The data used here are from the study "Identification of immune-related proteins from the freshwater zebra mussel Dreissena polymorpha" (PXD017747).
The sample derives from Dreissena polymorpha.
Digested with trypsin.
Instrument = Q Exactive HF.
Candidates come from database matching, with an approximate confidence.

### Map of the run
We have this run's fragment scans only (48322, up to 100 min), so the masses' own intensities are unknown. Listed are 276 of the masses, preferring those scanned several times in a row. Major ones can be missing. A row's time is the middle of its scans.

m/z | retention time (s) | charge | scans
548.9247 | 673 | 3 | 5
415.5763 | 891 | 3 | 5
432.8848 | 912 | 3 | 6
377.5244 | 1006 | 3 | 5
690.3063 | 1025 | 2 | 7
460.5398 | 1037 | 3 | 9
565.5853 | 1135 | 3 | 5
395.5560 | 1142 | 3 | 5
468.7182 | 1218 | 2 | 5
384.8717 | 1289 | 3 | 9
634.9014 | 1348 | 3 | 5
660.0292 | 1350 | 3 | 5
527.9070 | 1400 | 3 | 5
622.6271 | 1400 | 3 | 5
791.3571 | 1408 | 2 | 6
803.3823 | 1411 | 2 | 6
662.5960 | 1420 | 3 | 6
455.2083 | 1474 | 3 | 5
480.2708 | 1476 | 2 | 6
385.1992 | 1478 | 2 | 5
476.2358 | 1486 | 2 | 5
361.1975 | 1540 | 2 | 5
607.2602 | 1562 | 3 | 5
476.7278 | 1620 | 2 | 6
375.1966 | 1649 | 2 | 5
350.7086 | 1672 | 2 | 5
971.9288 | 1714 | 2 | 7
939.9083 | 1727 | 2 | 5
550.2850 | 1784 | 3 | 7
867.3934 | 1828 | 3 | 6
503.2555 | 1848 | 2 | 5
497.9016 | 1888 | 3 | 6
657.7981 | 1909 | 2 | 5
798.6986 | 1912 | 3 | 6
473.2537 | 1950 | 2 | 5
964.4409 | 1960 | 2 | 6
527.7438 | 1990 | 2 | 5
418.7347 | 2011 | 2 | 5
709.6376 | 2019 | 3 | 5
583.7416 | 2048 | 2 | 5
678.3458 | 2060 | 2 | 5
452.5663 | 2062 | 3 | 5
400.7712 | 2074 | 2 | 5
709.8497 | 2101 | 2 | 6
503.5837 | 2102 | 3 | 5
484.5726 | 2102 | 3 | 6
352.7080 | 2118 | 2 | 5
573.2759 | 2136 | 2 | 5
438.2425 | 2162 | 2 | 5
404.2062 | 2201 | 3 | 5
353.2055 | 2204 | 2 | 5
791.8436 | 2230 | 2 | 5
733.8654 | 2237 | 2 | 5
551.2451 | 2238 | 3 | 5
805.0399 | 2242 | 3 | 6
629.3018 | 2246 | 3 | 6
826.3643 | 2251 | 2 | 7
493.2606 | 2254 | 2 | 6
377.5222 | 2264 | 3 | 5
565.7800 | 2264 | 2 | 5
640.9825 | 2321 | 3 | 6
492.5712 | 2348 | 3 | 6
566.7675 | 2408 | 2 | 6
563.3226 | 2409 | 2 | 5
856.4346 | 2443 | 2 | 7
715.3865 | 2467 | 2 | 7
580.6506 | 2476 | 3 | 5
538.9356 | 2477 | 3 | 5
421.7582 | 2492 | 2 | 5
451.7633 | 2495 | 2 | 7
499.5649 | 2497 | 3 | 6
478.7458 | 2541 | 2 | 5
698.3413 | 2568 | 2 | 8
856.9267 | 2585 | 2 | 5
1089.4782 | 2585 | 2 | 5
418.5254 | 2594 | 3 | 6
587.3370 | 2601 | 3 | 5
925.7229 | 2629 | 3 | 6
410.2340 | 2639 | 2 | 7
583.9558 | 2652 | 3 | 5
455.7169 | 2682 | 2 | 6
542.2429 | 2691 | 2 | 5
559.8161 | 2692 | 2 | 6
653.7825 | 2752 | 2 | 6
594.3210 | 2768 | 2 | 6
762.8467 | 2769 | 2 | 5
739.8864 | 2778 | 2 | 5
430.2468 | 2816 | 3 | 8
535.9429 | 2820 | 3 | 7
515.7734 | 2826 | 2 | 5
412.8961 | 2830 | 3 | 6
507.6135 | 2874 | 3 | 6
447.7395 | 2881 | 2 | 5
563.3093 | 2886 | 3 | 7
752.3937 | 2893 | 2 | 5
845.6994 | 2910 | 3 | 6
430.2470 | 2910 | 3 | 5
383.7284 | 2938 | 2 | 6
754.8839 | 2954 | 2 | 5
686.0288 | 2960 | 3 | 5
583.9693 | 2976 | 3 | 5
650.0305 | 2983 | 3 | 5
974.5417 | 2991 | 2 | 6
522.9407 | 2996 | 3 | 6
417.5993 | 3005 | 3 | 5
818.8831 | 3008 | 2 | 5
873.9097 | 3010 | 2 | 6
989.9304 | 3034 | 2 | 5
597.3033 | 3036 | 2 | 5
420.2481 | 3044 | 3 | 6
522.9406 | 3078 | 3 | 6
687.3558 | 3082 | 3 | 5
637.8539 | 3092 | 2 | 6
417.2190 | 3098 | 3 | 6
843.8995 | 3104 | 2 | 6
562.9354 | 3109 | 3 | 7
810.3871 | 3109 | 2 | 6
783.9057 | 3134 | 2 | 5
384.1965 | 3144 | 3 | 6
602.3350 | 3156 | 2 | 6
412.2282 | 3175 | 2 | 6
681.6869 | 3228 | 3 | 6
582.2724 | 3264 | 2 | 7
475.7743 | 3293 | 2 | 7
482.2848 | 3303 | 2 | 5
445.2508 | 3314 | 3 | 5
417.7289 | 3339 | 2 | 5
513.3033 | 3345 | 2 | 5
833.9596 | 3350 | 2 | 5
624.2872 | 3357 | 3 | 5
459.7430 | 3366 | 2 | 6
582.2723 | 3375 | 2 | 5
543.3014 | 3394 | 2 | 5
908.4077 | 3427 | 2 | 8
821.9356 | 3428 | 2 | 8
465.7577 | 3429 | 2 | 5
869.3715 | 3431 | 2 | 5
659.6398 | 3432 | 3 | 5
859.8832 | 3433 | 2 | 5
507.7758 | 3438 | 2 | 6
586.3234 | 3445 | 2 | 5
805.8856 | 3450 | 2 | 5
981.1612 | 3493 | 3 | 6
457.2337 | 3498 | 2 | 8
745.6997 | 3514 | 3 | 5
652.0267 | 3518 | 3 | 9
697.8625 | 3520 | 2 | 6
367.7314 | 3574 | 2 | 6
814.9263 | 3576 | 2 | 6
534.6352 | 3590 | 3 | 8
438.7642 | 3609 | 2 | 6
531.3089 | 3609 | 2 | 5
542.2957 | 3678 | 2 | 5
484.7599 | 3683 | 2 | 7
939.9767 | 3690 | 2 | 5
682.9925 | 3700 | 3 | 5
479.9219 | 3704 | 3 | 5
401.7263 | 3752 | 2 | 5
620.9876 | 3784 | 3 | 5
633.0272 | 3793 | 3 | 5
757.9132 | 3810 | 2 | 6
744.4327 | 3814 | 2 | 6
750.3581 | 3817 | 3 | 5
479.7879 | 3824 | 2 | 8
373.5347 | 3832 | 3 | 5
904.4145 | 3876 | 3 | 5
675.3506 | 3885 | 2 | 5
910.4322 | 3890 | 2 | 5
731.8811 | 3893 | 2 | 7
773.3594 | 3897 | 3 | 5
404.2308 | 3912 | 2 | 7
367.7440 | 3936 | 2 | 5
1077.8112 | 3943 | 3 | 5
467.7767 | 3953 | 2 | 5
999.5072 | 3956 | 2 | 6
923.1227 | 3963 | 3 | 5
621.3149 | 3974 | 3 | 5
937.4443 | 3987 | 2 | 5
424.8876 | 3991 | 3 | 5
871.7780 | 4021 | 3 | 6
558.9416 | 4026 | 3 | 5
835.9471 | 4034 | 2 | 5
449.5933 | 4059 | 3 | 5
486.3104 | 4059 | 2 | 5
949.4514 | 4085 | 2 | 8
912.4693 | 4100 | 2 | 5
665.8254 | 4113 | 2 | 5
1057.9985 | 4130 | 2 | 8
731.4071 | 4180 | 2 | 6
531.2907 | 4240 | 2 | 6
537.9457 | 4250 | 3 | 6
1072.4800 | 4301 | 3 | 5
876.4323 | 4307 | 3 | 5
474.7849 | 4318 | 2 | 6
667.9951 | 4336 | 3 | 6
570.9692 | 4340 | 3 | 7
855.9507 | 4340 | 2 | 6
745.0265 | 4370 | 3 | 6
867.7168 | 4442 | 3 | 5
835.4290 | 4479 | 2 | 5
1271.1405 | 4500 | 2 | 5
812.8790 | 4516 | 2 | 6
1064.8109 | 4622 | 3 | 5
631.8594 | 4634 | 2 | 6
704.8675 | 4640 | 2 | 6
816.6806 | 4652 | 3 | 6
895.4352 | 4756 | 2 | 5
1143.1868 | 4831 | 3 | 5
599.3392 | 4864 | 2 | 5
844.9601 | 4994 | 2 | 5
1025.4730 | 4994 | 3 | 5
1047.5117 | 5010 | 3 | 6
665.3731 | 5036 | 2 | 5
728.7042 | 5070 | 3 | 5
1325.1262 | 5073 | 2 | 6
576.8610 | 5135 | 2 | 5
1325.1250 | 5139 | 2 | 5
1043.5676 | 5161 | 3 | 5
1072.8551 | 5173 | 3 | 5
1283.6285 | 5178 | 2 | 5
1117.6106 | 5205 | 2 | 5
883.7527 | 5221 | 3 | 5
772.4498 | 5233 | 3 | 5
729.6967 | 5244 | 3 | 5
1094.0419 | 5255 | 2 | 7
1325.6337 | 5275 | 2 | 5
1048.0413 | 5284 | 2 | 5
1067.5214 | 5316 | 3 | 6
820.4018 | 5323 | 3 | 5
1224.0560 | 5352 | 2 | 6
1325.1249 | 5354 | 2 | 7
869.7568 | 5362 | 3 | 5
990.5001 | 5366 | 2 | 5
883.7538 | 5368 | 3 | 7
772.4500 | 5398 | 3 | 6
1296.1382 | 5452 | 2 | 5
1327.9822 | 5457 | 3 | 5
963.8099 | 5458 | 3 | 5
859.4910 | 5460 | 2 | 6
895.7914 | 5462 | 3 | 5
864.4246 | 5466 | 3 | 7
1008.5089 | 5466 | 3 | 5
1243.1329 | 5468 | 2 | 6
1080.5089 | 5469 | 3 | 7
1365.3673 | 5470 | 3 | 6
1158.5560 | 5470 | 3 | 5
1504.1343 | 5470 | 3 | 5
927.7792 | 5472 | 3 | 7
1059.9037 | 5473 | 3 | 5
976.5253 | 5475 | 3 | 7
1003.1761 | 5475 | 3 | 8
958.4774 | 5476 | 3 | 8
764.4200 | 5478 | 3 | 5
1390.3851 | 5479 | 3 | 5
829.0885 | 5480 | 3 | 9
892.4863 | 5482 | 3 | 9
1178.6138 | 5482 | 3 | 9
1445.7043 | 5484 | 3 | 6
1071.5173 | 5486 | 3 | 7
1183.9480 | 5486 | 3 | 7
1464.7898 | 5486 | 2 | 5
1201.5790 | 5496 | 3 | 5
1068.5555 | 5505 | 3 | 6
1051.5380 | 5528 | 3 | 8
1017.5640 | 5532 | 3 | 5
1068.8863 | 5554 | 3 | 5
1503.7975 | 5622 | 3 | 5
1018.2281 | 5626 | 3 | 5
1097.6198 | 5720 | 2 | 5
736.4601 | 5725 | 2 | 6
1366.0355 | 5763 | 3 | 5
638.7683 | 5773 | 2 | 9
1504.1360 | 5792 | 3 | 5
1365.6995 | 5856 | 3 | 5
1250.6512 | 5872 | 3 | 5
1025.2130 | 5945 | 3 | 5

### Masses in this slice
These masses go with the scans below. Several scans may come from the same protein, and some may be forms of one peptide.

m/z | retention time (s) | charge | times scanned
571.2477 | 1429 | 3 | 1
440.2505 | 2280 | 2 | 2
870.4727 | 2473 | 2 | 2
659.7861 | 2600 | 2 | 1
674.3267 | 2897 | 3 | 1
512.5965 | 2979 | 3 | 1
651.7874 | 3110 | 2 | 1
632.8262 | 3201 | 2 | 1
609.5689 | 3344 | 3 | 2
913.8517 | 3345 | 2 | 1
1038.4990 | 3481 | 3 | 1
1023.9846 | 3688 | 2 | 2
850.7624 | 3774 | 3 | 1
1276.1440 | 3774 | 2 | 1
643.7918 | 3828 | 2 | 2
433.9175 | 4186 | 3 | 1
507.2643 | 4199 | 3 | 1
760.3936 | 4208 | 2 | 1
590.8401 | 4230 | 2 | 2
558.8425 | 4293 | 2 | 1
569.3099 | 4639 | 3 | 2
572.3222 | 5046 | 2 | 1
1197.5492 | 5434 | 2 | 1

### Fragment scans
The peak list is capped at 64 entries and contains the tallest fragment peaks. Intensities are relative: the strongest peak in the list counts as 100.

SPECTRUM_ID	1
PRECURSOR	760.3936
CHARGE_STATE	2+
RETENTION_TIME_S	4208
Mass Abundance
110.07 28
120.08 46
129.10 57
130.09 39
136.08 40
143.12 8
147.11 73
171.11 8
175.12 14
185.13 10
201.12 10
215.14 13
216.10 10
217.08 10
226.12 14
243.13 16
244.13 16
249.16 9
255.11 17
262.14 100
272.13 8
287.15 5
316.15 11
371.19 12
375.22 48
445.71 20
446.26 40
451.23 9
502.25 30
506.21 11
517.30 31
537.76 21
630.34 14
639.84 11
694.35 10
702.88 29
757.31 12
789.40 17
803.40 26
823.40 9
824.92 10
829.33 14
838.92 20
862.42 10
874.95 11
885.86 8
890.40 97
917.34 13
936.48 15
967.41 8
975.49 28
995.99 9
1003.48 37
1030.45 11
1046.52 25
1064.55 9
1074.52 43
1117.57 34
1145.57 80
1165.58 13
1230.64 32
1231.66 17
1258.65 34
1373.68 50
Peak identities: 147.11 [y1 +K], 262.14 [y2 +N[+0.9840]], 375.22 [y3 +L], 446.26 [y4 +A], 517.30 [y5 +A], 702.88 [y13²⁺], 272.13 [b2 +DR], 890.40 [b8], 445.71 [b8²⁺], 1003.48 [b9 +I], 502.25 [b9²⁺], 1074.52 [b10 +A], 537.76 [b10²⁺], 1145.57 [b11 +A], 1258.65 [b12 +L], 1373.68 [b13 +N[+0.9840]], 129.10 [y1-H2O], 130.09 [y1-NH3], 244.13 [y2-H2O], 1230.64 [y12-H2O], 255.11 [b2-NH3], 975.49 [a9], 1046.52 [a10], 1117.57 [a11], 185.13 [int(IA)], 201.12 [int(LS)], 217.08 [int(SE)]
Matches:
#1 DRLSASEMIAALN[+0.9840]K, probability 0.99

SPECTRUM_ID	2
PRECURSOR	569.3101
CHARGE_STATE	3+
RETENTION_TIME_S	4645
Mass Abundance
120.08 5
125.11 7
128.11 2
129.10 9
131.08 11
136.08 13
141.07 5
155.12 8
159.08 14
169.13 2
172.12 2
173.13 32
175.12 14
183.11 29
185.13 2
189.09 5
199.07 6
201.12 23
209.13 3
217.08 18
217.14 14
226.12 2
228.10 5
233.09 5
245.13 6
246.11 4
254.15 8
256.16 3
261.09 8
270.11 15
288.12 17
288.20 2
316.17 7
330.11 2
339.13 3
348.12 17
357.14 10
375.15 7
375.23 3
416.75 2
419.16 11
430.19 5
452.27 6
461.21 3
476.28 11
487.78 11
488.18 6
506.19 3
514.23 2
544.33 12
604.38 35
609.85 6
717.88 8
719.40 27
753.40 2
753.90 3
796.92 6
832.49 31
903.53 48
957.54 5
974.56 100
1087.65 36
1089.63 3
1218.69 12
Peak identities: 175.12 [y1 +R], 288.20 [y2 +L], 375.23 [y3 +S], 476.28 [y4 +T], 604.38 [y5 +K], 719.40 [y6 +N[+0.9840]], 832.49 [y7 +L], 416.75 [y7²⁺], 903.53 [y8 +A], 452.27 [y8²⁺], 974.56 [y9 +A], 487.78 [y9²⁺], 1087.65 [y10 +I], 544.33 [y10²⁺], 1218.69 [y11 +M], 609.85 [y11²⁺], 717.88 [y13²⁺ +SE], 753.40 [y14²⁺ +A], 796.92 [y15²⁺ +S], 201.12 [b2 +LS], 957.54 [y9-NH3], 183.11 [b2-H2O], 254.15 [b3-H2O], 173.13 [a2], 131.08 [int(SA-CO)], 141.07 [int(SA-H2O)], 159.08 [int(SA)], 185.13 [int(IA)], 189.09 [int(TS)], 199.07 [int(SE-H2O)], 217.08 [int(SE)], 217.14 [int(MI-CO)], 228.10 [int(SAS-H2O)], 233.09 [int(EM-CO)], 245.13 [int(MI)], 246.11 [int(SAS)], 256.16 [int(IAA)], 261.09 [int(EM)], 270.11 [int(ASE-H2O)], 288.12 [int(ASE)], 316.17 [int(MIA)], 330.11 [int(SEM-H2O)], 348.12 [int(SEM)], 375.15 [int(SASE)], 419.16 [int(ASEM)], 461.21 [int(SEMI)], 753.90 [y14²⁺+i]
Matches:
#1 LSASEMIAALN[+0.9840]KTSLR, probability 0.99

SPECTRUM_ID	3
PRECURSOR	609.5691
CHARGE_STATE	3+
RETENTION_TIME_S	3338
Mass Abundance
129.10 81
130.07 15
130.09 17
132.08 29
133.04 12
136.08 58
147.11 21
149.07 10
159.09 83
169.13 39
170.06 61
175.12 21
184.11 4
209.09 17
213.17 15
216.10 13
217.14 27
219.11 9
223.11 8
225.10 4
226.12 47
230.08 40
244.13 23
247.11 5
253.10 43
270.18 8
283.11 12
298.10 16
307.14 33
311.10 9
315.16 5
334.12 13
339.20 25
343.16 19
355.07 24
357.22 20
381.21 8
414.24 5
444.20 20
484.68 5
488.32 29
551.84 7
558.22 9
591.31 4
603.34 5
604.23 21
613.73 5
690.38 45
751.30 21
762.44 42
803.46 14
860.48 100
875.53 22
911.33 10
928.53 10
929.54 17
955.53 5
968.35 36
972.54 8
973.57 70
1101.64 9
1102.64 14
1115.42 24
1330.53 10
Peak identities: 147.11 [y1 +K], 307.14 [y2 +C[+57.0215]], 444.20 [y3 +H], 604.23 [y4 +C[+57.0215]], 751.30 [y5 +F], 911.33 [y6 +C[+57.0215]], 968.35 [y7 +G], 484.68 [y7²⁺], 1115.42 [y8 +F], 558.22 [y8²⁺], 1330.53 [y10 +SQ], 334.12 [b2 +WM[+15.9949]], 129.10 [y1-H2O], 130.09 [y1-NH3], 613.73 [y9-NH3²⁺], 133.04 [imm C(cam)], 136.08 [imm Y], 159.09 [imm W]
Matches:
#1 WM[+15.9949]YSQFGC[+57.0215]FC[+57.0215]HC[+57.0215]K, probability 0.99
Probably co-isolated: DKLGISDSLIR (2+), giving 175.12 [y1], 244.13 [b2], 357.22 [b3], 414.24 [b4], 488.32 [y4], 603.34 [y5], 690.38 [y6], 803.46 [y7], 860.48 [y8], 973.57 [y9]

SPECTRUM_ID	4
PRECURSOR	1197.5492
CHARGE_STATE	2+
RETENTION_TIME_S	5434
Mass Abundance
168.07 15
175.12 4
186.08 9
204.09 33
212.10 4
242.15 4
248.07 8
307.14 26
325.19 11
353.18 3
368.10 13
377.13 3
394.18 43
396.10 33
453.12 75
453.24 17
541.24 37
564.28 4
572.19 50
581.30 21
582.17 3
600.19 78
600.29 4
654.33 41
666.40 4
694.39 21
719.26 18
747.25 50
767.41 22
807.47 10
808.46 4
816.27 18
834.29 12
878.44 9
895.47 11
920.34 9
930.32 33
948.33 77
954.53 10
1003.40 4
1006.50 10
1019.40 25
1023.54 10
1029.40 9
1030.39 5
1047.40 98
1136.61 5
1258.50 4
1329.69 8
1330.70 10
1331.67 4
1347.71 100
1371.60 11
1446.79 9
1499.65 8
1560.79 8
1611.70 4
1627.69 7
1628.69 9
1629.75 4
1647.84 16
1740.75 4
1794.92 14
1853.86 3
Peak identities: 307.14 [y2 +C[+57.0215]K], 394.18 [y3 +S], 541.24 [y4 +F], 654.33 [y5 +L], 767.41 [y6 +I], 878.44 [y7 +E[-18.0106]], 1006.50 [y8 +Q], 1627.69 [b14], 1740.75 [b15 +I], 1853.86 [b16 +L], 948.33 [b8-NH3], 1047.40 [b9-NH3], 1258.50 [b11-NH3], 1371.60 [b12-NH3], 1499.65 [b13-NH3], 248.07 [a2], 325.19 [int(PNL)], 353.18 [int(LQE[-18.0106])], 564.28 [int(PNLQE[-18.0106])], 1628.69 [b14+i]
Matches:
#1 C[+57.0215]DHGFFSNVPNLQE[-18.0106]ILFSC[+57.0215]K, probability 0.30
#2 C[+57.0215]DHGFFS[-18.0106]NVPNLQEILFSC[+57.0215]K, probability 0.10
#3 another sequence or form, probability 0.60

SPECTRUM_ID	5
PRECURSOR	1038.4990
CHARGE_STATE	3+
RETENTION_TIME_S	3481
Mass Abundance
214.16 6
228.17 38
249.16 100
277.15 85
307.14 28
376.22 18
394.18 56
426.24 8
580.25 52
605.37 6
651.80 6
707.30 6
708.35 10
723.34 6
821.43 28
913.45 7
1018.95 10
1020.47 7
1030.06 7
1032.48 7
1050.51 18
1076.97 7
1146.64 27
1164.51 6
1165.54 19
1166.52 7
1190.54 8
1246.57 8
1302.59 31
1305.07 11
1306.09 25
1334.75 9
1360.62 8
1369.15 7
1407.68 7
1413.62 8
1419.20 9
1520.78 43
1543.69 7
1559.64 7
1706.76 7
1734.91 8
Peak identities: 307.14 [y2 +C[+57.0215]K], 394.18 [y3 +S], 580.25 [y4 +W], 708.35 [y5 +K], 821.43 [y6 +L], 1369.15 [y22²⁺], 277.15 [b2 +YI], 376.22 [b3 +V], 605.37 [b5 +KT], 1032.48 [b17²⁺], 1360.62 [y22-NH3²⁺], 249.16 [a2], 228.17 [int(VK)]
Matches:
#1 YIVKTENLDTN[+0.9840]DYLQHDIDLKWSC[+57.0215]K selected as M+1, probability 0.45
#2 YIVKTEN[+0.9840]LDTNDYLQHDIDLKWSC[+57.0215]K selected as M+1, probability 0.35
#3 YIVKTENLDTNDYLQ[+0.9840]HDIDLKWSC[+57.0215]K selected as M+1, probability 0.10

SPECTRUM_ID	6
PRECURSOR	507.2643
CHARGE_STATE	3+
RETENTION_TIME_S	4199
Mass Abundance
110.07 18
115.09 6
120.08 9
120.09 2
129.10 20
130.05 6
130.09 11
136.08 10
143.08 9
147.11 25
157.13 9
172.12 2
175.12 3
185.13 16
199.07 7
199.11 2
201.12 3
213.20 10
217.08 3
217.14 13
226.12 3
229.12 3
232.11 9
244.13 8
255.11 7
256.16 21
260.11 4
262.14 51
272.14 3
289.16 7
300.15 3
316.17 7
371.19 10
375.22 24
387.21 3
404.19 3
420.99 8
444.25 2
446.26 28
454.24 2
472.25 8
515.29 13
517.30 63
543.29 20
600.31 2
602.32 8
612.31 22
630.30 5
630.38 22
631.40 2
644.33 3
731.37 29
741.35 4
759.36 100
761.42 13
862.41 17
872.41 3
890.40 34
The same neutral mass as scan 1, in a different charge state and at about the same time. Shared peaks include scan 1's b2, b8, y1, y2, y3, y4 and y5.
Peak identities: 147.11 [y1 +K], 262.14 [y2 +N[+0.9840]], 375.22 [y3 +L], 446.26 [y4 +A], 517.30 [y5 +A], 630.38 [y6 +I], 761.42 [y7 +M], 272.14 [b2 +DR], 472.25 [b4 +LS], 543.29 [b5 +A], 759.36 [b7 +SE], 890.40 [b8 +M], 129.10 [y1-H2O], 130.09 [y1-NH3], 244.13 [y2-H2O], 255.11 [b2-NH3], 454.24 [b4-H2O], 612.31 [b6-H2O], 741.35 [b7-H2O], 731.37 [a7], 862.41 [a8], 115.09 [int(AA-CO)], 143.08 [int(AA)], 157.13 [int(IA-CO)], 185.13 [int(IA)], 199.07 [int(SE-H2O)], 201.12 [int(LS)], 217.08 [int(SE)], 229.12 [int(LN[+0.9840])], 256.16 [int(IAA)], 300.15 [int(ALN[+0.9840])], 316.17 [int(MIA)], 387.21 [int(MIAA)]
Matches:
#1 DRLSASEMIAALN[+0.9840]K, probability 0.99

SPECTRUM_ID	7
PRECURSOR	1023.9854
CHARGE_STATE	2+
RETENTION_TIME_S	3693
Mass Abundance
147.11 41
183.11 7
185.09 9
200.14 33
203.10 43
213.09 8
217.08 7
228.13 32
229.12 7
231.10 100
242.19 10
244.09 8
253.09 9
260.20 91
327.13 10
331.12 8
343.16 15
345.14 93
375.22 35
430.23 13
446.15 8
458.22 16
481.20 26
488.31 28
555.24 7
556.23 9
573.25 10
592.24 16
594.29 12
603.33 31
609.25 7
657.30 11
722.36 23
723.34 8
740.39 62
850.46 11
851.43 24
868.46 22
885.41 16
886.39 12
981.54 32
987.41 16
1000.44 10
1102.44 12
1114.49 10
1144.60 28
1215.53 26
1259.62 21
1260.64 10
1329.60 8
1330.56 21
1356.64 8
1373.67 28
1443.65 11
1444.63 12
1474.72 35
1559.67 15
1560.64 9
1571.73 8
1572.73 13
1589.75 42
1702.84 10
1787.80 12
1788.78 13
Peak identities: 147.11 [y1 +K], 260.20 [y2 +L], 375.22 [y3 +D], 488.31 [y4 +I], 603.33 [y5 +D], 740.39 [y6 +H], 981.54 [y8 +LQ], 1144.60 [y9 +Y], 1259.62 [y10 +D], 1373.67 [y11 +N], 1474.72 [y12 +T], 1589.75 [y13 +D], 1702.84 [y14 +L], 231.10 [b2 +TE], 345.14 [b3 +N], 458.22 [b4 +L], 573.25 [b5 +D], 1444.63 [b12], 1559.67 [b13 +D], 242.19 [y2-H2O], 851.43 [y7-NH3], 1356.64 [y11-NH3], 1571.73 [y13-H2O], 1572.73 [y13-NH3], 213.09 [b2-H2O], 327.13 [b3-H2O], 555.24 [b5-H2O], 556.23 [b5-NH3], 203.10 [a2], 430.23 [a4], 200.14 [int(NL-CO)], 217.08 [int(DT)], 228.13 [int(NL)], 229.12 [int(LD)], 244.09 [int(EN)], 253.09 [int(HD)], 331.12 [int(DTN)], 343.16 [int(NLD)], 446.15 [int(DTND)], 481.20 [int(HDID)]
Matches:
#1 TENLDTNDYLQHDIDLK, probability 0.99

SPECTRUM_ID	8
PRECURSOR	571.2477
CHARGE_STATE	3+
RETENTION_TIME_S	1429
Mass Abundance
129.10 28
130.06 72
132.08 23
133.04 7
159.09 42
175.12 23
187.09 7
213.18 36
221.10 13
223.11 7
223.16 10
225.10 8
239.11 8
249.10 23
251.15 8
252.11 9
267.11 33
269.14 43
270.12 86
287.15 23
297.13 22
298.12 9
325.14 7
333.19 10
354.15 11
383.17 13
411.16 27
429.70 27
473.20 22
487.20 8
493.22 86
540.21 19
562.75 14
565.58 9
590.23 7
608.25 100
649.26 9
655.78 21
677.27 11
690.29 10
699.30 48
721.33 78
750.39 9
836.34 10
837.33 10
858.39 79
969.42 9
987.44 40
Peak identities: 175.12 [y1 +R], 333.19 [y3 +TG], 493.22 [y4 +C[+57.0215]], 608.25 [y5 +D], 721.33 [y6 +I], 858.39 [y7 +H], 429.70 [y7²⁺], 987.44 [y8 +E], 562.75 [y9²⁺ +H], 655.78 [y11²⁺ +GE], 699.30 [y12²⁺ +S], 969.42 [y8-H2O], 690.29 [y12-H2O²⁺], 297.13 [b2-H2O], 298.12 [b2-NH3], 354.15 [b6-H2O²⁺], 836.34 [b7-H2O], 487.20 [b8-H2O²⁺], 287.15 [a2], 565.58 [precursor-NH3³⁺], 223.16 [int(HI-CO)], 239.11 [int(EH-CO)], 249.10 [int(EH-H2O)], 251.15 [int(HI)], 267.11 [int(EH)], 411.16 [int(SGEH)], 133.04 [imm C(cam)], 159.09 [imm W]
Matches:
#1 QWSGEHEHIDC[+57.0215]TGR, probability 0.99

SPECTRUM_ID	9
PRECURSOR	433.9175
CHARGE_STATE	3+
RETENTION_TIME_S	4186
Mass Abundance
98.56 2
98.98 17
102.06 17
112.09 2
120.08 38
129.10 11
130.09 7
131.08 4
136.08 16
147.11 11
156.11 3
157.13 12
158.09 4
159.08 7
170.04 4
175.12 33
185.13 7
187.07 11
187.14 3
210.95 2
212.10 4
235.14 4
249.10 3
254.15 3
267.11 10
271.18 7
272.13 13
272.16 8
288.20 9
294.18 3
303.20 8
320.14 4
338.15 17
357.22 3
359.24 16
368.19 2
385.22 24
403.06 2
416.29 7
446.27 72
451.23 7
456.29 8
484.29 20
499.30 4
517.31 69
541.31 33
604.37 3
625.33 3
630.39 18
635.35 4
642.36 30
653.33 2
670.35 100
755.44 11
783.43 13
Peak identities: 175.12 [y1 +R], 288.20 [y2 +I], 359.24 [y3 +A], 446.27 [y4 +S], 517.31 [y5 +A], 630.39 [y6 +L], 272.13 [b2 +RD], 385.22 [b3 +L], 484.29 [b4 +V], 541.31 [b5 +G], 670.35 [b6 +E], 783.43 [b7 +L], 158.09 [y1-NH3], 271.18 [y2-NH3], 499.30 [y5-H2O], 368.19 [b3-NH3], 653.33 [b6-NH3], 357.22 [a3], 456.29 [a4], 642.36 [a6], 755.44 [a7], 131.08 [int(AS-CO)], 157.13 [int(LA-CO)], 159.08 [int(AS)], 185.13 [int(LA)], 187.07 [int(GE)], 102.06 [imm E], 112.09 [imm R-NH3]
Matches:
#1 RDLVGELASAIR, probability 0.99
Probably co-isolated: EHALLAFTLGVK (3+), giving 147.11 [y1], 267.11 [b2], 303.20 [y3], 338.15 [b3], 416.29 [y4], 451.23 [b4], 635.35 [b6]

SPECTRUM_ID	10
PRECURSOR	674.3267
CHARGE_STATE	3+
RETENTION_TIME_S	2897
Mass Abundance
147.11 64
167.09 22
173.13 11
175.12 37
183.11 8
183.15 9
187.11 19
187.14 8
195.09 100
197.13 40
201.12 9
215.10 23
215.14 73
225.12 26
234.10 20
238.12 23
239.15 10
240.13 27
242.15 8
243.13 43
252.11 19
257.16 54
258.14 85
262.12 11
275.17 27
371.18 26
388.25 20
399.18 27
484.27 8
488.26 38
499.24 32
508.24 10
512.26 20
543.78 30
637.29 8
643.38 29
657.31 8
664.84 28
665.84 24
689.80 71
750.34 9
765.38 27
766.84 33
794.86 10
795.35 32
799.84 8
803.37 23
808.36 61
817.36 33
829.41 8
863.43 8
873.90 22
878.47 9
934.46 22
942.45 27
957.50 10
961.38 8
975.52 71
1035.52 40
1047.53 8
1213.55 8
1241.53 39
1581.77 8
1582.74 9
Peak identities: 147.11 [y1 +K], 275.17 [y2 +Q], 388.25 [y3 +L], 643.38 [y6 +PGT], 942.45 [y17²⁺], 195.09 [b2 +HG], 252.11 [b3 +G], 399.18 [b4 +F], 512.26 [b5 +L], 961.38 [b9], 689.80 [b12²⁺ +RFN], 766.84 [b14²⁺ +PG], 817.36 [b15²⁺ +T], 873.90 [b16²⁺ +L], 257.16 [y2-H2O], 258.14 [y2-NH3], 234.10 [b3-H2O], 808.36 [b15-H2O²⁺], 167.09 [a2], 371.18 [a4], 484.27 [a5], 173.13 [int(LS-CO)], 183.11 [int(LS-H2O)], 187.14 [int(TL-CO)], 197.13 [int(TL-H2O)], 201.12 [int(LS)], 215.14 [int(TL)], 242.15 [int(LQ)], 262.12 [int(FN)]
Matches:
#1 HGGFLSC[+57.0215]SDRFNPGTLQK, probability 0.99

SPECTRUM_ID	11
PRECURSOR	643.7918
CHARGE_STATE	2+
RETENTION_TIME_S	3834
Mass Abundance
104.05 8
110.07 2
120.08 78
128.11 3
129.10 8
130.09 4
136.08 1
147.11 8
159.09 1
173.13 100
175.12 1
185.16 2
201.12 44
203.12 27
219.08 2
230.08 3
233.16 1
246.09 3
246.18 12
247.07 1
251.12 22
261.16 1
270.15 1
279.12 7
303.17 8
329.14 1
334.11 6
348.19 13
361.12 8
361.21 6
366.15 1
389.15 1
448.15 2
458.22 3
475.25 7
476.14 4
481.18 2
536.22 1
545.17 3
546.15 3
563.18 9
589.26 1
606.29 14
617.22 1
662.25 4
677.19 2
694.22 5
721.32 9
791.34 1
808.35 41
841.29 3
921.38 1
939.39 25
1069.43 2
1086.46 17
Peak identities: 147.11 [y1 +K], 246.18 [y2 +V], 361.21 [y3 +D], 475.25 [y4 +N], 606.29 [y5 +M], 721.32 [y6 +D], 808.35 [y7 +S], 939.39 [y8 +M], 1086.46 [y9 +F], 201.12 [b2 +SL], 348.19 [b3 +F], 129.10 [y1-H2O], 130.09 [y1-NH3], 458.22 [y4-NH3], 589.26 [y5-NH3], 921.38 [y8-H2O], 1069.43 [y9-NH3], 173.13 [a2], 219.08 [int(MS)], 230.08 [int(ND)], 233.16 [int(LF-CO)], 246.09 [int(MN)], 247.07 [int(DM)], 251.12 [int(FM-CO)], 261.16 [int(LF)], 279.12 [int(FM)], 329.14 [int(NDV)], 334.11 [int(MSD)], 361.12 [int(DMN)], 366.15 [int(FMS)], 448.15 [int(SDMN)], 476.14 [int(DMND)], 481.18 [int(FMSD)], 104.05 [imm M], 120.08 [imm F]
Matches:
#1 SLFMSDMNDVK, probability 0.99

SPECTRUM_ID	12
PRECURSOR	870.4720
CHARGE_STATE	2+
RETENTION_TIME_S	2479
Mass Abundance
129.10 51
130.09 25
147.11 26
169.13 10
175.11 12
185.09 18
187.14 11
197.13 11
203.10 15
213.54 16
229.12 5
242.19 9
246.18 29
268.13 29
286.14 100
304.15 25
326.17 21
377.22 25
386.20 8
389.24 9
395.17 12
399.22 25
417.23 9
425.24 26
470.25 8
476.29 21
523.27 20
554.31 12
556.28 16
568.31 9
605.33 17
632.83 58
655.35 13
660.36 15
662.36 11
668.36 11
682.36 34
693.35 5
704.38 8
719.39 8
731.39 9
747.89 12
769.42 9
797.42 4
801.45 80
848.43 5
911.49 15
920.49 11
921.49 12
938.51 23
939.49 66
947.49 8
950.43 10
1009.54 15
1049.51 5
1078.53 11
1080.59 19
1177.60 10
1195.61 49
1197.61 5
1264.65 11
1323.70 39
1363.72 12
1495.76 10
Peak identities: 147.11 [y1 +K], 246.18 [y2 +V], 377.22 [y3 +M], 476.29 [y4 +V], 605.33 [y5 +E], 801.45 [y7 +PV], 938.51 [y8 +H], 1009.54 [y9 +A], 1080.59 [y10 +A], 1195.61 [y11 +D], 1323.70 [y12 +K], 662.36 [y12²⁺], 769.42 [y14²⁺ +TI], 203.10 [b2 +TT], 304.15 [b3 +T], 417.23 [b4 +I], 660.36 [b6 +KD], 731.39 [b7 +A], 939.49 [b9 +AH], 470.25 [b9²⁺], 568.31 [b11²⁺ +PV], 1264.65 [b12 +E], 632.83 [b12²⁺], 1363.72 [b13 +V], 682.36 [b13²⁺], 747.89 [b14²⁺ +M], 797.42 [b15²⁺ +V], 129.10 [y1-H2O], 130.09 [y1-NH3], 920.49 [y8-H2O], 1177.60 [y11-H2O], 185.09 [b2-H2O], 286.14 [b3-H2O], 399.22 [b4-H2O], 175.11 [a2], 389.24 [a4], 911.49 [a9], 169.13 [int(PV-CO)], 197.13 [int(PV)], 229.12 [int(VE)], 242.19 [int(IK)], 326.17 [int(PVE)], 386.20 [int(KDAA)], 395.17 [int(DAAH)], 425.24 [int(PVEV)], 556.28 [int(PVEVM)], 655.35 [int(PVEVMV)]
Matches:
#1 TTTIKDAAHPVEVMVK, probability 0.99

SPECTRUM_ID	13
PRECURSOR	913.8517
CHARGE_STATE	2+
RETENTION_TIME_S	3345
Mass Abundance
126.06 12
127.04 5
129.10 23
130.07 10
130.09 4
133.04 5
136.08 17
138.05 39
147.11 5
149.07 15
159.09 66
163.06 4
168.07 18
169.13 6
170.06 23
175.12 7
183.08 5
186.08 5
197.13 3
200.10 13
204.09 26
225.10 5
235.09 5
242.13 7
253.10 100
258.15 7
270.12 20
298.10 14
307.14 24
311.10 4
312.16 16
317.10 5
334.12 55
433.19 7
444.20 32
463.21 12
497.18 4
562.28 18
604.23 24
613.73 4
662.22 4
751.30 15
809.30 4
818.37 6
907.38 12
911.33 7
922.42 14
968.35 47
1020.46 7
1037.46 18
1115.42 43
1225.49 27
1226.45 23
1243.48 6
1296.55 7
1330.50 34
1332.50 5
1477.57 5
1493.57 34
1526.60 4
Same neutral mass as scan 3, at another charge and at about the same time. Recurring here: that scan's y2, y3, y4, y5, y6, y7, y8 and y10.
Peak identities: 147.11 [y1 +K], 307.14 [y2 +C[+57.0215]], 444.20 [y3 +H], 604.23 [y4 +C[+57.0215]], 751.30 [y5 +F], 911.33 [y6 +C[+57.0215]], 968.35 [y7 +G], 1115.42 [y8 +F], 1243.48 [y9 +Q], 1330.50 [y10 +S], 1493.57 [y11 +Y], 334.12 [b2 +WM[+15.9949]], 497.18 [b3 +Y], 129.10 [y1-H2O], 130.09 [y1-NH3], 1226.45 [y9-NH3], 613.73 [y9-NH3²⁺], 270.12 [b2-CH4SO], 433.19 [b3-CH4SO], 298.10 [int(C[+57.0215]H)], 311.10 [int(M[+15.9949]Y)], 133.04 [imm C(cam)], 136.08 [imm Y], 159.09 [imm W]
Matches:
#1 WM[+15.9949]YSQFGC[+57.0215]FC[+57.0215]HC[+57.0215]K, probability 0.99

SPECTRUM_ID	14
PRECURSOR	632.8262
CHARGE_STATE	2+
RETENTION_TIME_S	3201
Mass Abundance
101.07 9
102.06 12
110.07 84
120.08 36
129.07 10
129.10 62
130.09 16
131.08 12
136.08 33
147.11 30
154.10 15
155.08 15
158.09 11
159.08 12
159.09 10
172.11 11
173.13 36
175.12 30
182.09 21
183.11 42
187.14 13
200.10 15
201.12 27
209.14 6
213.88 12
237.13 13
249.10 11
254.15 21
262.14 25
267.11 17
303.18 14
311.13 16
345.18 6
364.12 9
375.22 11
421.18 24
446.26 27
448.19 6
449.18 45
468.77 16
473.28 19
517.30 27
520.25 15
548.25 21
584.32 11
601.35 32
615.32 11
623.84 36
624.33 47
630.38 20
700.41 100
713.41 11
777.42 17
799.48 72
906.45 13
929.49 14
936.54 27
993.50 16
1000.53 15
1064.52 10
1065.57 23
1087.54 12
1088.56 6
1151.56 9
Relative to scan 6, the neutral mass is about 255.13 Da lighter. Recurring here: scan 6's y1, y2, y3, y4, y5 and y6.
Peak identities: 147.11 [y1 +K], 262.14 [y2 +N[+0.9840]], 375.22 [y3 +L], 446.26 [y4 +A], 517.30 [y5 +A], 630.38 [y6 +I], 777.42 [y7 +M[+15.9949]], 906.45 [y8 +E], 993.50 [y9 +S], 1064.52 [y10 +A], 1151.56 [y11 +S], 201.12 [b2 +LS], 129.10 [y1-H2O], 130.09 [y1-NH3], 713.41 [y7-CH4SO], 929.49 [y9-CH4SO], 1000.53 [y10-CH4SO], 183.11 [b2-H2O], 254.15 [b3-H2O], 173.13 [a2], 364.12 [int(SEM[+15.9949])], 102.06 [imm E]
Matches:
#1 LSASEM[+15.9949]IAALN[+0.9840]K, probability 0.99

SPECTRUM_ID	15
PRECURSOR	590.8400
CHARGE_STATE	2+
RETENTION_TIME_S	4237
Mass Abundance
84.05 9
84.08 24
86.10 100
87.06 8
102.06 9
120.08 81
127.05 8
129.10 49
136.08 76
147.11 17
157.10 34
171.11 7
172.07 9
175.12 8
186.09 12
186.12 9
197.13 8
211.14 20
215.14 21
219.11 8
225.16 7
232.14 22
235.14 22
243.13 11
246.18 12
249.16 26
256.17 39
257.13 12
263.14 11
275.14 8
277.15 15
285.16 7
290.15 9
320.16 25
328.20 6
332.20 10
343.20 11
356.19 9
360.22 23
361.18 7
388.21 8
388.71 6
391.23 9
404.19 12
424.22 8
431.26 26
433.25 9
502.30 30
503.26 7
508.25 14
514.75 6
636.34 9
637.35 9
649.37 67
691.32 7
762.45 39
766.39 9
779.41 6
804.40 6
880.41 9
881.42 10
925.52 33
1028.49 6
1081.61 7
Peak identities: 147.11 [y1 +K], 246.18 [y2 +V], 360.22 [y3 +N], 431.26 [y4 +A], 502.30 [y5 +A], 649.37 [y6 +F], 762.45 [y7 +L], 925.52 [y8 +Y], 1081.61 [y10 +GV], 157.10 [b2 +VG], 256.17 [b3 +V], 343.20 [y3-NH3], 129.10 [a2], 186.09 [int(AN)], 219.11 [int(FA)], 235.14 [int(VY-CO)], 249.16 [int(YL-CO)], 257.13 [int(AAN)], 263.14 [int(VY)], 277.15 [int(YL)], 285.16 [int(ANV)], 290.15 [int(FAA)], 320.16 [int(GVY)], 332.20 [int(LFA)], 356.19 [int(AANV)], 404.19 [int(FAAN)], 424.22 [int(YLF)], 433.25 [int(GVYL)], 84.08 [imm K-NH3], 86.10 [imm L/I], 87.06 [imm N], 120.08 [imm F], 136.08 [imm Y]
Matches:
#1 VGVYLFAANVK, probability 0.99

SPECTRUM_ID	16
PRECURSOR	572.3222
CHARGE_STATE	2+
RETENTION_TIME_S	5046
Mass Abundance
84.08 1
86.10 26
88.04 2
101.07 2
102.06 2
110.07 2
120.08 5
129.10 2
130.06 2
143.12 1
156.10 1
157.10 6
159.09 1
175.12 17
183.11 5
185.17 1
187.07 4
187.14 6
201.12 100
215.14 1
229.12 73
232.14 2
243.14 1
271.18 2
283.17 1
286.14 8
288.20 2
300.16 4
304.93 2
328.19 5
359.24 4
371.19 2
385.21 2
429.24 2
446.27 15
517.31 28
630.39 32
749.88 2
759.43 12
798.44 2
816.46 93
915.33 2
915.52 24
Against scan 9, the neutral mass is about 156.10 Da lighter. The peaks in common include scan 9's y1, y2, y3, y4, y5 and y6. Shifted by that mass: that scan's b3 to 229.12 (b2 here), b4 to 328.19 (b3 here), b5 to 385.21 (b4 here).
Peak identities: 175.12 [y1 +R], 288.20 [y2 +I], 359.24 [y3 +A], 446.27 [y4 +S], 517.31 [y5 +A], 630.39 [y6 +L], 759.43 [y7 +E], 816.46 [y8 +G], 915.52 [y9 +V], 229.12 [b2 +DL], 328.19 [b3 +V], 385.21 [b4 +G], 271.18 [y2-NH3], 429.24 [y4-NH3], 798.44 [y8-H2O], 88.04 [a1], 201.12 [a2], 129.10 [int(VG-CO)], 157.10 [int(VG)], 187.07 [int(GE)], 215.14 [int(EL-CO)], 243.14 [int(EL)], 286.14 [int(VGE)], 300.16 [int(GEL)], 371.19 [int(GELA)], 86.10 [imm L/I], 102.06 [imm E]
Matches:
#1 DLVGELASAIR, probability 0.99

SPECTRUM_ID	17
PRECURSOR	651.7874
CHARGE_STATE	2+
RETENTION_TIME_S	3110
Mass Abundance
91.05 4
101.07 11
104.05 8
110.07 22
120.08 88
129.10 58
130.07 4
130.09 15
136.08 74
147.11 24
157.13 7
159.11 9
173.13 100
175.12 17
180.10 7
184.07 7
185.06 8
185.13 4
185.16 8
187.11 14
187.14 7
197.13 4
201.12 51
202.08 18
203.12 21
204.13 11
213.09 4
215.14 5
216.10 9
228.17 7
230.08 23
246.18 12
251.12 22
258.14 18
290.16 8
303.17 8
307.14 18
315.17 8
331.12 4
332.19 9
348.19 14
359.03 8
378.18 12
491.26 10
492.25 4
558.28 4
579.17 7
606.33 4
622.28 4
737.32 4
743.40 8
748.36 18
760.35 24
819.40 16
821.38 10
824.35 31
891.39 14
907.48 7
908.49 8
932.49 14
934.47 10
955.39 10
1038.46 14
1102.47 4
Relative to scan 11, the neutral mass is about 15.99 Da heavier. Shared peaks include that scan's b2, b3, y1 and y2. Moved by the same mass: that scan's y5 to 622.28, y6 to 737.32, y7 to 824.35, y8 to 955.39, y9 to 1102.47.
Peak identities: 147.11 [y1 +K], 246.18 [y2 +V], 622.28 [y5 +M[+15.9949]ND], 737.32 [y6 +D], 824.35 [y7 +S], 955.39 [y8 +M], 1102.47 [y9 +F], 201.12 [b2 +SL], 348.19 [b3 +F], 129.10 [y1-H2O], 130.09 [y1-NH3], 228.17 [y2-H2O], 760.35 [y7-CH4SO], 891.39 [y8-CH4SO], 1038.46 [y9-CH4SO], 173.13 [a2], 104.05 [imm M], 120.08 [imm F]
Matches:
#1 SLFMSDM[+15.9949]NDVK, probability 0.99

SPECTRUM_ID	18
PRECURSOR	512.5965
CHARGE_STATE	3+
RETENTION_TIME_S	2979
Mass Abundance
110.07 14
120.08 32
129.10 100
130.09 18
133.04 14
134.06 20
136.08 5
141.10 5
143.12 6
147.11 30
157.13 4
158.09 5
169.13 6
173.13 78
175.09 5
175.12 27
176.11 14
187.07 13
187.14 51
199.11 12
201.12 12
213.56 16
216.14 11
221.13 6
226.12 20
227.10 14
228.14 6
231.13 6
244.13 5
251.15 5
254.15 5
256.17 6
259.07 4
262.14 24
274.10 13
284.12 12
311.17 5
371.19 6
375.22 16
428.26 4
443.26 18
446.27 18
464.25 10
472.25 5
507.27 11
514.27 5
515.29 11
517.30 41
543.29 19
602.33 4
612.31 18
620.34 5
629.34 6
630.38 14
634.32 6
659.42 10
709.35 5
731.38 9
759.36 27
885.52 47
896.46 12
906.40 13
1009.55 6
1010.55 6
Against scan 1, the neutral mass is about 16.00 Da heavier. Shared peaks include that scan's y1, y2, y3, y4 and y5. Moved by the same mass: scan 1's b8 to 906.40.
Peak identities: 147.11 [y1 +K], 262.14 [y2 +N[+0.9840]], 375.22 [y3 +L], 446.27 [y4 +A], 517.30 [y5 +A], 630.38 [y6 +I], 472.25 [b4], 543.29 [b5 +A], 759.36 [b7 +SE], 906.40 [b8 +M[+15.9949]], 129.10 [y1-H2O], 130.09 [y1-NH3], 244.13 [y2-H2O], 612.31 [b6-H2O], 515.29 [a5], 256.17 [int(IAA)], 428.26 [int(RLSA)]
Matches:
#1 DRLSASEM[+15.9949]IAALN[+0.9840]K, probability 0.99

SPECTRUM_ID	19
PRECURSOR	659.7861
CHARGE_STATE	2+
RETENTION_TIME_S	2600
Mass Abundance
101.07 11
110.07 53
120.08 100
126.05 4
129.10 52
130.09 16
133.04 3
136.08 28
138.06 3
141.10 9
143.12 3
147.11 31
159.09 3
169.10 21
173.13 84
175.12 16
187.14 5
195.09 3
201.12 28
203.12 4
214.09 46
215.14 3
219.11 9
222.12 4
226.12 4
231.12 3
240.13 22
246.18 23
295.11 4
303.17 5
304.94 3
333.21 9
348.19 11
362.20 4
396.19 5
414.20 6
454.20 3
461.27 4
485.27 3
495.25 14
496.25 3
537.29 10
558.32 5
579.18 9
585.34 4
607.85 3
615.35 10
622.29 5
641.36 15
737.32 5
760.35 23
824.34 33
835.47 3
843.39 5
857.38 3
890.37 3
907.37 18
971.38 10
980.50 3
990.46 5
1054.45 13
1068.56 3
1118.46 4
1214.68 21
Against scan 17, the neutral mass is about 16.00 Da heavier. The peaks in common include that scan's b2, b3, y1, y2, y5, y6 and y7. Moved by the same mass: scan 17's y8 to 971.38, y9 to 1118.46.
Peak identities: 147.11 [y1 +K], 246.18 [y2 +V], 622.29 [y5 +M[+15.9949]ND], 737.32 [y6 +D], 824.34 [y7 +S], 971.38 [y8 +M[+15.9949]], 1118.46 [y9 +F], 201.12 [b2 +SL], 348.19 [b3 +F], 129.10 [y1-H2O], 130.09 [y1-NH3], 760.35 [y7-CH4SO], 1054.45 [y9-CH4SO], 173.13 [a2], 120.08 [imm F]
Matches:
#1 SLFM[+15.9949]SDM[+15.9949]NDVK, probability 0.99

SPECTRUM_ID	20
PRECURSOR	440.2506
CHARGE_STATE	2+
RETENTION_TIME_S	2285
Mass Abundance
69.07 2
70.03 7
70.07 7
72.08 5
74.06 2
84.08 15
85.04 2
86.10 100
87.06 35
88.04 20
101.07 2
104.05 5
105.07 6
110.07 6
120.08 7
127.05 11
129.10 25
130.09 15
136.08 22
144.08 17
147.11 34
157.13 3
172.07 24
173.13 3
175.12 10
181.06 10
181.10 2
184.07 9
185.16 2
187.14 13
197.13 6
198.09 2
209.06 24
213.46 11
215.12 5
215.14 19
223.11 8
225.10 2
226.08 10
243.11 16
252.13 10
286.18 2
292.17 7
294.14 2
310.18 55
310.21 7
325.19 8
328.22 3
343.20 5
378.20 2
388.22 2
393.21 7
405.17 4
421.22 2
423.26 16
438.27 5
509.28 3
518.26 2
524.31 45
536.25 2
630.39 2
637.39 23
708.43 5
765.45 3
Peak identities: 147.11 [y1 +K], 310.18 [y2 +Y], 423.26 [y3 +I], 524.31 [y4 +T], 637.39 [y5 +I], 708.43 [y6 +A], 765.45 [y7 +G], 172.07 [b2 +NG], 243.11 [b3 +A], 129.10 [y1-H2O], 130.09 [y1-NH3], 292.17 [y2-H2O], 225.10 [b3-H2O], 226.08 [b3-NH3], 87.06 [a1], 144.08 [a2], 215.12 [a3], 187.14 [int(IT-CO)], 197.13 [int(IT-H2O)], 215.14 [int(IT)], 286.18 [int(AIT)], 310.21 [int(ITI-H2O)], 328.22 [int(ITI)], 343.20 [int(GAIT)], 378.20 [int(TIY)], 74.06 [imm T], 84.08 [imm K-NH3], 86.10 [imm L/I], 136.08 [imm Y]
Matches:
#1 NGAITIYK, probability 0.99

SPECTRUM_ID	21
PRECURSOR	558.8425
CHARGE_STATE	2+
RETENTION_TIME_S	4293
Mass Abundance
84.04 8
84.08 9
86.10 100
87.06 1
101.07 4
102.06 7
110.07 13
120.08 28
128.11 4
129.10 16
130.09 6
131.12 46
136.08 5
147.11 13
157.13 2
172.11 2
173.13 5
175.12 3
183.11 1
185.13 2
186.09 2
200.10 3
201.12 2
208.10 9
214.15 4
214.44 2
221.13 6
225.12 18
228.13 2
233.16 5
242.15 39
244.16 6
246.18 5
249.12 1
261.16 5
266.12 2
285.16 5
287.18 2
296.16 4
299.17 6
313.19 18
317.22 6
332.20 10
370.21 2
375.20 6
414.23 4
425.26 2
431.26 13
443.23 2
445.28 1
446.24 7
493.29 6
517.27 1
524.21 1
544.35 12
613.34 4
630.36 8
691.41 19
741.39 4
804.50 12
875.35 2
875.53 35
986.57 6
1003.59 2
Peak identities: 147.11 [y1 +K], 246.18 [y2 +V], 317.22 [y3 +A], 431.26 [y4 +N], 544.35 [y5 +L], 691.41 [y6 +F], 804.50 [y7 +L], 875.53 [y8 +A], 1003.59 [y9 +Q], 242.15 [b2 +LQ], 313.19 [b3 +A], 129.10 [y1-H2O], 130.09 [y1-NH3], 414.23 [y4-NH3], 986.57 [y9-NH3], 225.12 [b2-NH3], 296.16 [b3-NH3], 214.15 [a2], 157.13 [int(AL-CO)], 172.11 [int(QA-CO)], 185.13 [int(AL)], 186.09 [int(NA)], 200.10 [int(QA)], 228.13 [int(LN)], 233.16 [int(LF-CO)], 261.16 [int(LF)], 285.16 [int(NAV)], 299.17 [int(LNA)], 332.20 [int(ALF)], 375.20 [int(FLN)], 445.28 [int(ALFL)], 446.24 [int(FLNA)], 84.04 [imm Q-NH3], 84.08 [imm K-NH3], 86.10 [imm L/I], 87.06 [imm N], 101.07 [imm Q], 120.08 [imm F]
Matches:
#1 LQALFLNAVK, probability 0.99

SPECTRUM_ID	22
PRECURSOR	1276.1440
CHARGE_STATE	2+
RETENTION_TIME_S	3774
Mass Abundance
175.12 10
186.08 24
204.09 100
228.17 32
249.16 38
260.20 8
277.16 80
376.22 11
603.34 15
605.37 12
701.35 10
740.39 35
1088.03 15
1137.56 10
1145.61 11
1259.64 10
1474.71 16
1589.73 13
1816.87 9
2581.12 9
Peak identities: 260.20 [y2 +LK], 603.34 [y5 +DID], 740.39 [y6 +H], 1259.64 [y10], 1474.71 [y12 +TN], 1589.73 [y13 +D], 1816.87 [y15 +NL], 1088.03 [y18²⁺ +KTE], 1137.56 [y19²⁺ +V], 277.16 [b2 +YI], 376.22 [b3 +V], 605.37 [b5 +KT], 249.16 [a2], 228.17 [int(VK)]
Matches:
#1 YIVKTENLDTNDYLQHDIDLK selected as M+1, probability 0.99

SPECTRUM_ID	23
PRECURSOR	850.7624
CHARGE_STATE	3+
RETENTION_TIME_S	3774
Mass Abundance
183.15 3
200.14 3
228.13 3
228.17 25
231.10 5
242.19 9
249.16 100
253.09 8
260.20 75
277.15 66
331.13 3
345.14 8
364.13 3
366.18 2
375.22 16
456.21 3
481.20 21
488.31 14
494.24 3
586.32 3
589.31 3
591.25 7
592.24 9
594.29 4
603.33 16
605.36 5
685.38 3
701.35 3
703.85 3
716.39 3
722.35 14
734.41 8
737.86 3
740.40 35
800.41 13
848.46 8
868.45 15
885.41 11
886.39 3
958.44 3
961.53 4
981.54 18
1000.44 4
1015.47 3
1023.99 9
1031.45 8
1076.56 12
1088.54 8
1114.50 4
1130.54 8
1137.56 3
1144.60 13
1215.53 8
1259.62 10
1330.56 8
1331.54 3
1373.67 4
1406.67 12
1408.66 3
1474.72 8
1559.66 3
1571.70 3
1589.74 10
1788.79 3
Against scan 7, this peptide measures about 503.31 Da heavier. Shared peaks include that scan's y5, y6, y8, y9, y10, y11, y12 and y13. Shifted by that mass: scan 7's b2 to 734.41 (b6 here), b3 to 848.46 (b7 here), b4 to 961.53 (b8 here), b5 to 1076.56 (b9 here).
Peak identities: 260.20 [y2 +LK], 375.22 [y3 +D], 488.31 [y4 +I], 603.33 [y5 +D], 740.40 [y6 +H], 868.45 [y7 +Q], 981.54 [y8 +L], 1144.60 [y9 +Y], 1259.62 [y10 +D], 1373.67 [y11 +N], 1474.72 [y12 +T], 737.86 [y12²⁺], 1589.74 [y13 +D], 1023.99 [y17²⁺], 1137.56 [y19²⁺ +VK], 277.15 [b2 +YI], 605.36 [b5 +VKT], 734.41 [b6 +E], 848.46 [b7 +N], 961.53 [b8 +L], 1076.56 [b9 +D], 589.31 [b10²⁺ +T], 1406.67 [b12 +ND], 703.85 [b12²⁺], 1088.54 [b18²⁺], 242.19 [y2-H2O], 586.32 [y5-NH3], 1015.47 [y17-NH3²⁺], 716.39 [b6-H2O], 249.16 [a2], 200.14 [int(NL-CO)], 228.13 [int(NL)], 228.17 [int(VK)], 231.10 [int(TE)], 253.09 [int(HD)], 331.13 [int(DTN)], 345.14 [int(TEN)], 366.18 [int(HDI)], 481.20 [int(HDID)], 494.24 [int(LQHD)]
Matches:
#1 YIVKTENLDTNDYLQHDIDLK, probability 0.99

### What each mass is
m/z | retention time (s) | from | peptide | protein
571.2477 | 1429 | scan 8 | QWSGEHEHIDC[+57.0215]TGR | Uncharacterized protein (A0A9D4FLN7)
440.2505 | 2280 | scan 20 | NGAITIYK | Uncharacterized protein (A0A9D4FLN7)
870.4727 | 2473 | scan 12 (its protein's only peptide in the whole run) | TTTIKDAAHPVEVMVK | Uncharacterized protein (A0A9D4I746) (rests on one peptide)
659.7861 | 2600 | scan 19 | SLFM[+15.9949]SDM[+15.9949]NDVK | Uncharacterized protein (A0A9D4FLN7)
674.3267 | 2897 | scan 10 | HGGFLSC[+57.0215]SDRFNPGTLQK | alpha-L-fucosidase (A0A9D4J1P8)
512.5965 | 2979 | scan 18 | DRLSASEM[+15.9949]IAALN[+0.9840]K | Uncharacterized protein (A0A9D4FLN7)
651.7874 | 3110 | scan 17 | SLFMSDM[+15.9949]NDVK | Uncharacterized protein (A0A9D4FLN7)
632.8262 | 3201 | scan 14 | LSASEM[+15.9949]IAALN[+0.9840]K | Uncharacterized protein (A0A9D4FLN7)
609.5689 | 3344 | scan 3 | WM[+15.9949]YSQFGC[+57.0215]FC[+57.0215]HC[+57.0215]K | Sushi domain-containing protein (A0A9D4J3L5)
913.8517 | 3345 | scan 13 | WM[+15.9949]YSQFGC[+57.0215]FC[+57.0215]HC[+57.0215]K | Sushi domain-containing protein (A0A9D4J3L5)
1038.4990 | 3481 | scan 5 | YIVKTENLDTN[+0.9840]DYLQHDIDLKWSC[+57.0215]K selected as M+1 (uncertain) | Sushi domain-containing protein (A0A9D4J3L5)
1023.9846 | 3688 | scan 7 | TENLDTNDYLQHDIDLK | Sushi domain-containing protein (A0A9D4J3L5)
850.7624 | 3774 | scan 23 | YIVKTENLDTNDYLQHDIDLK | Sushi domain-containing protein (A0A9D4J3L5)
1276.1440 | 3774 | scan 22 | YIVKTENLDTNDYLQHDIDLK selected as M+1 | Sushi domain-containing protein (A0A9D4J3L5)
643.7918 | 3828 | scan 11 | SLFMSDMNDVK | Uncharacterized protein (A0A9D4FLN7)
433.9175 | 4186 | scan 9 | RDLVGELASAIR | alpha-L-fucosidase (A0A9D4J1P8)
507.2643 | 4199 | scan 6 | DRLSASEMIAALN[+0.9840]K | Uncharacterized protein (A0A9D4FLN7)
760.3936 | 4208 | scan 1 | DRLSASEMIAALN[+0.9840]K | Uncharacterized protein (A0A9D4FLN7)
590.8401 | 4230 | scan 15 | VGVYLFAANVK | Uncharacterized protein (A0A9D4FLN7)
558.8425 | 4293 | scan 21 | LQALFLNAVK | Uncharacterized protein (A0A9D4FLN7)
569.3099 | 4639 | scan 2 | LSASEMIAALN[+0.9840]KTSLR | Uncharacterized protein (A0A9D4FLN7)
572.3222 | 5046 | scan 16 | DLVGELASAIR | alpha-L-fucosidase (A0A9D4J1P8)
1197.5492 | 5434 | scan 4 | C[+57.0215]DHGFFSNVPNLQE[-18.0106]ILFSC[+57.0215]K (only a guess) | Uncharacterized protein (A0A9D4FLN7), if the peptide is right

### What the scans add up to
- Scans 1, 2, 6, 8, 11, 14, 15, 17, 18, 19, 20 and 21: 8 peptides of Uncharacterized protein (DPMN_154730, A0A9D4FLN7). These scans cover residues 98-107, 235-242, 396-420, 497-507 and 514-531 of its 641 residues. Scan 4 may belong here too.
- Scans 3, 5, 7, 13, 22 and 23: 4 peptides of Sushi domain-containing protein (DPMN_152131, A0A9D4J3L5). These scans cover residues 171-183 and 189-213 of its 333 residues.
- Scans 9, 10 and 16: 3 peptides of alpha-L-fucosidase (DPMN_150075, A0A9D4J1P8). These scans cover residues 146-157 and 258-275 of its 458 residues.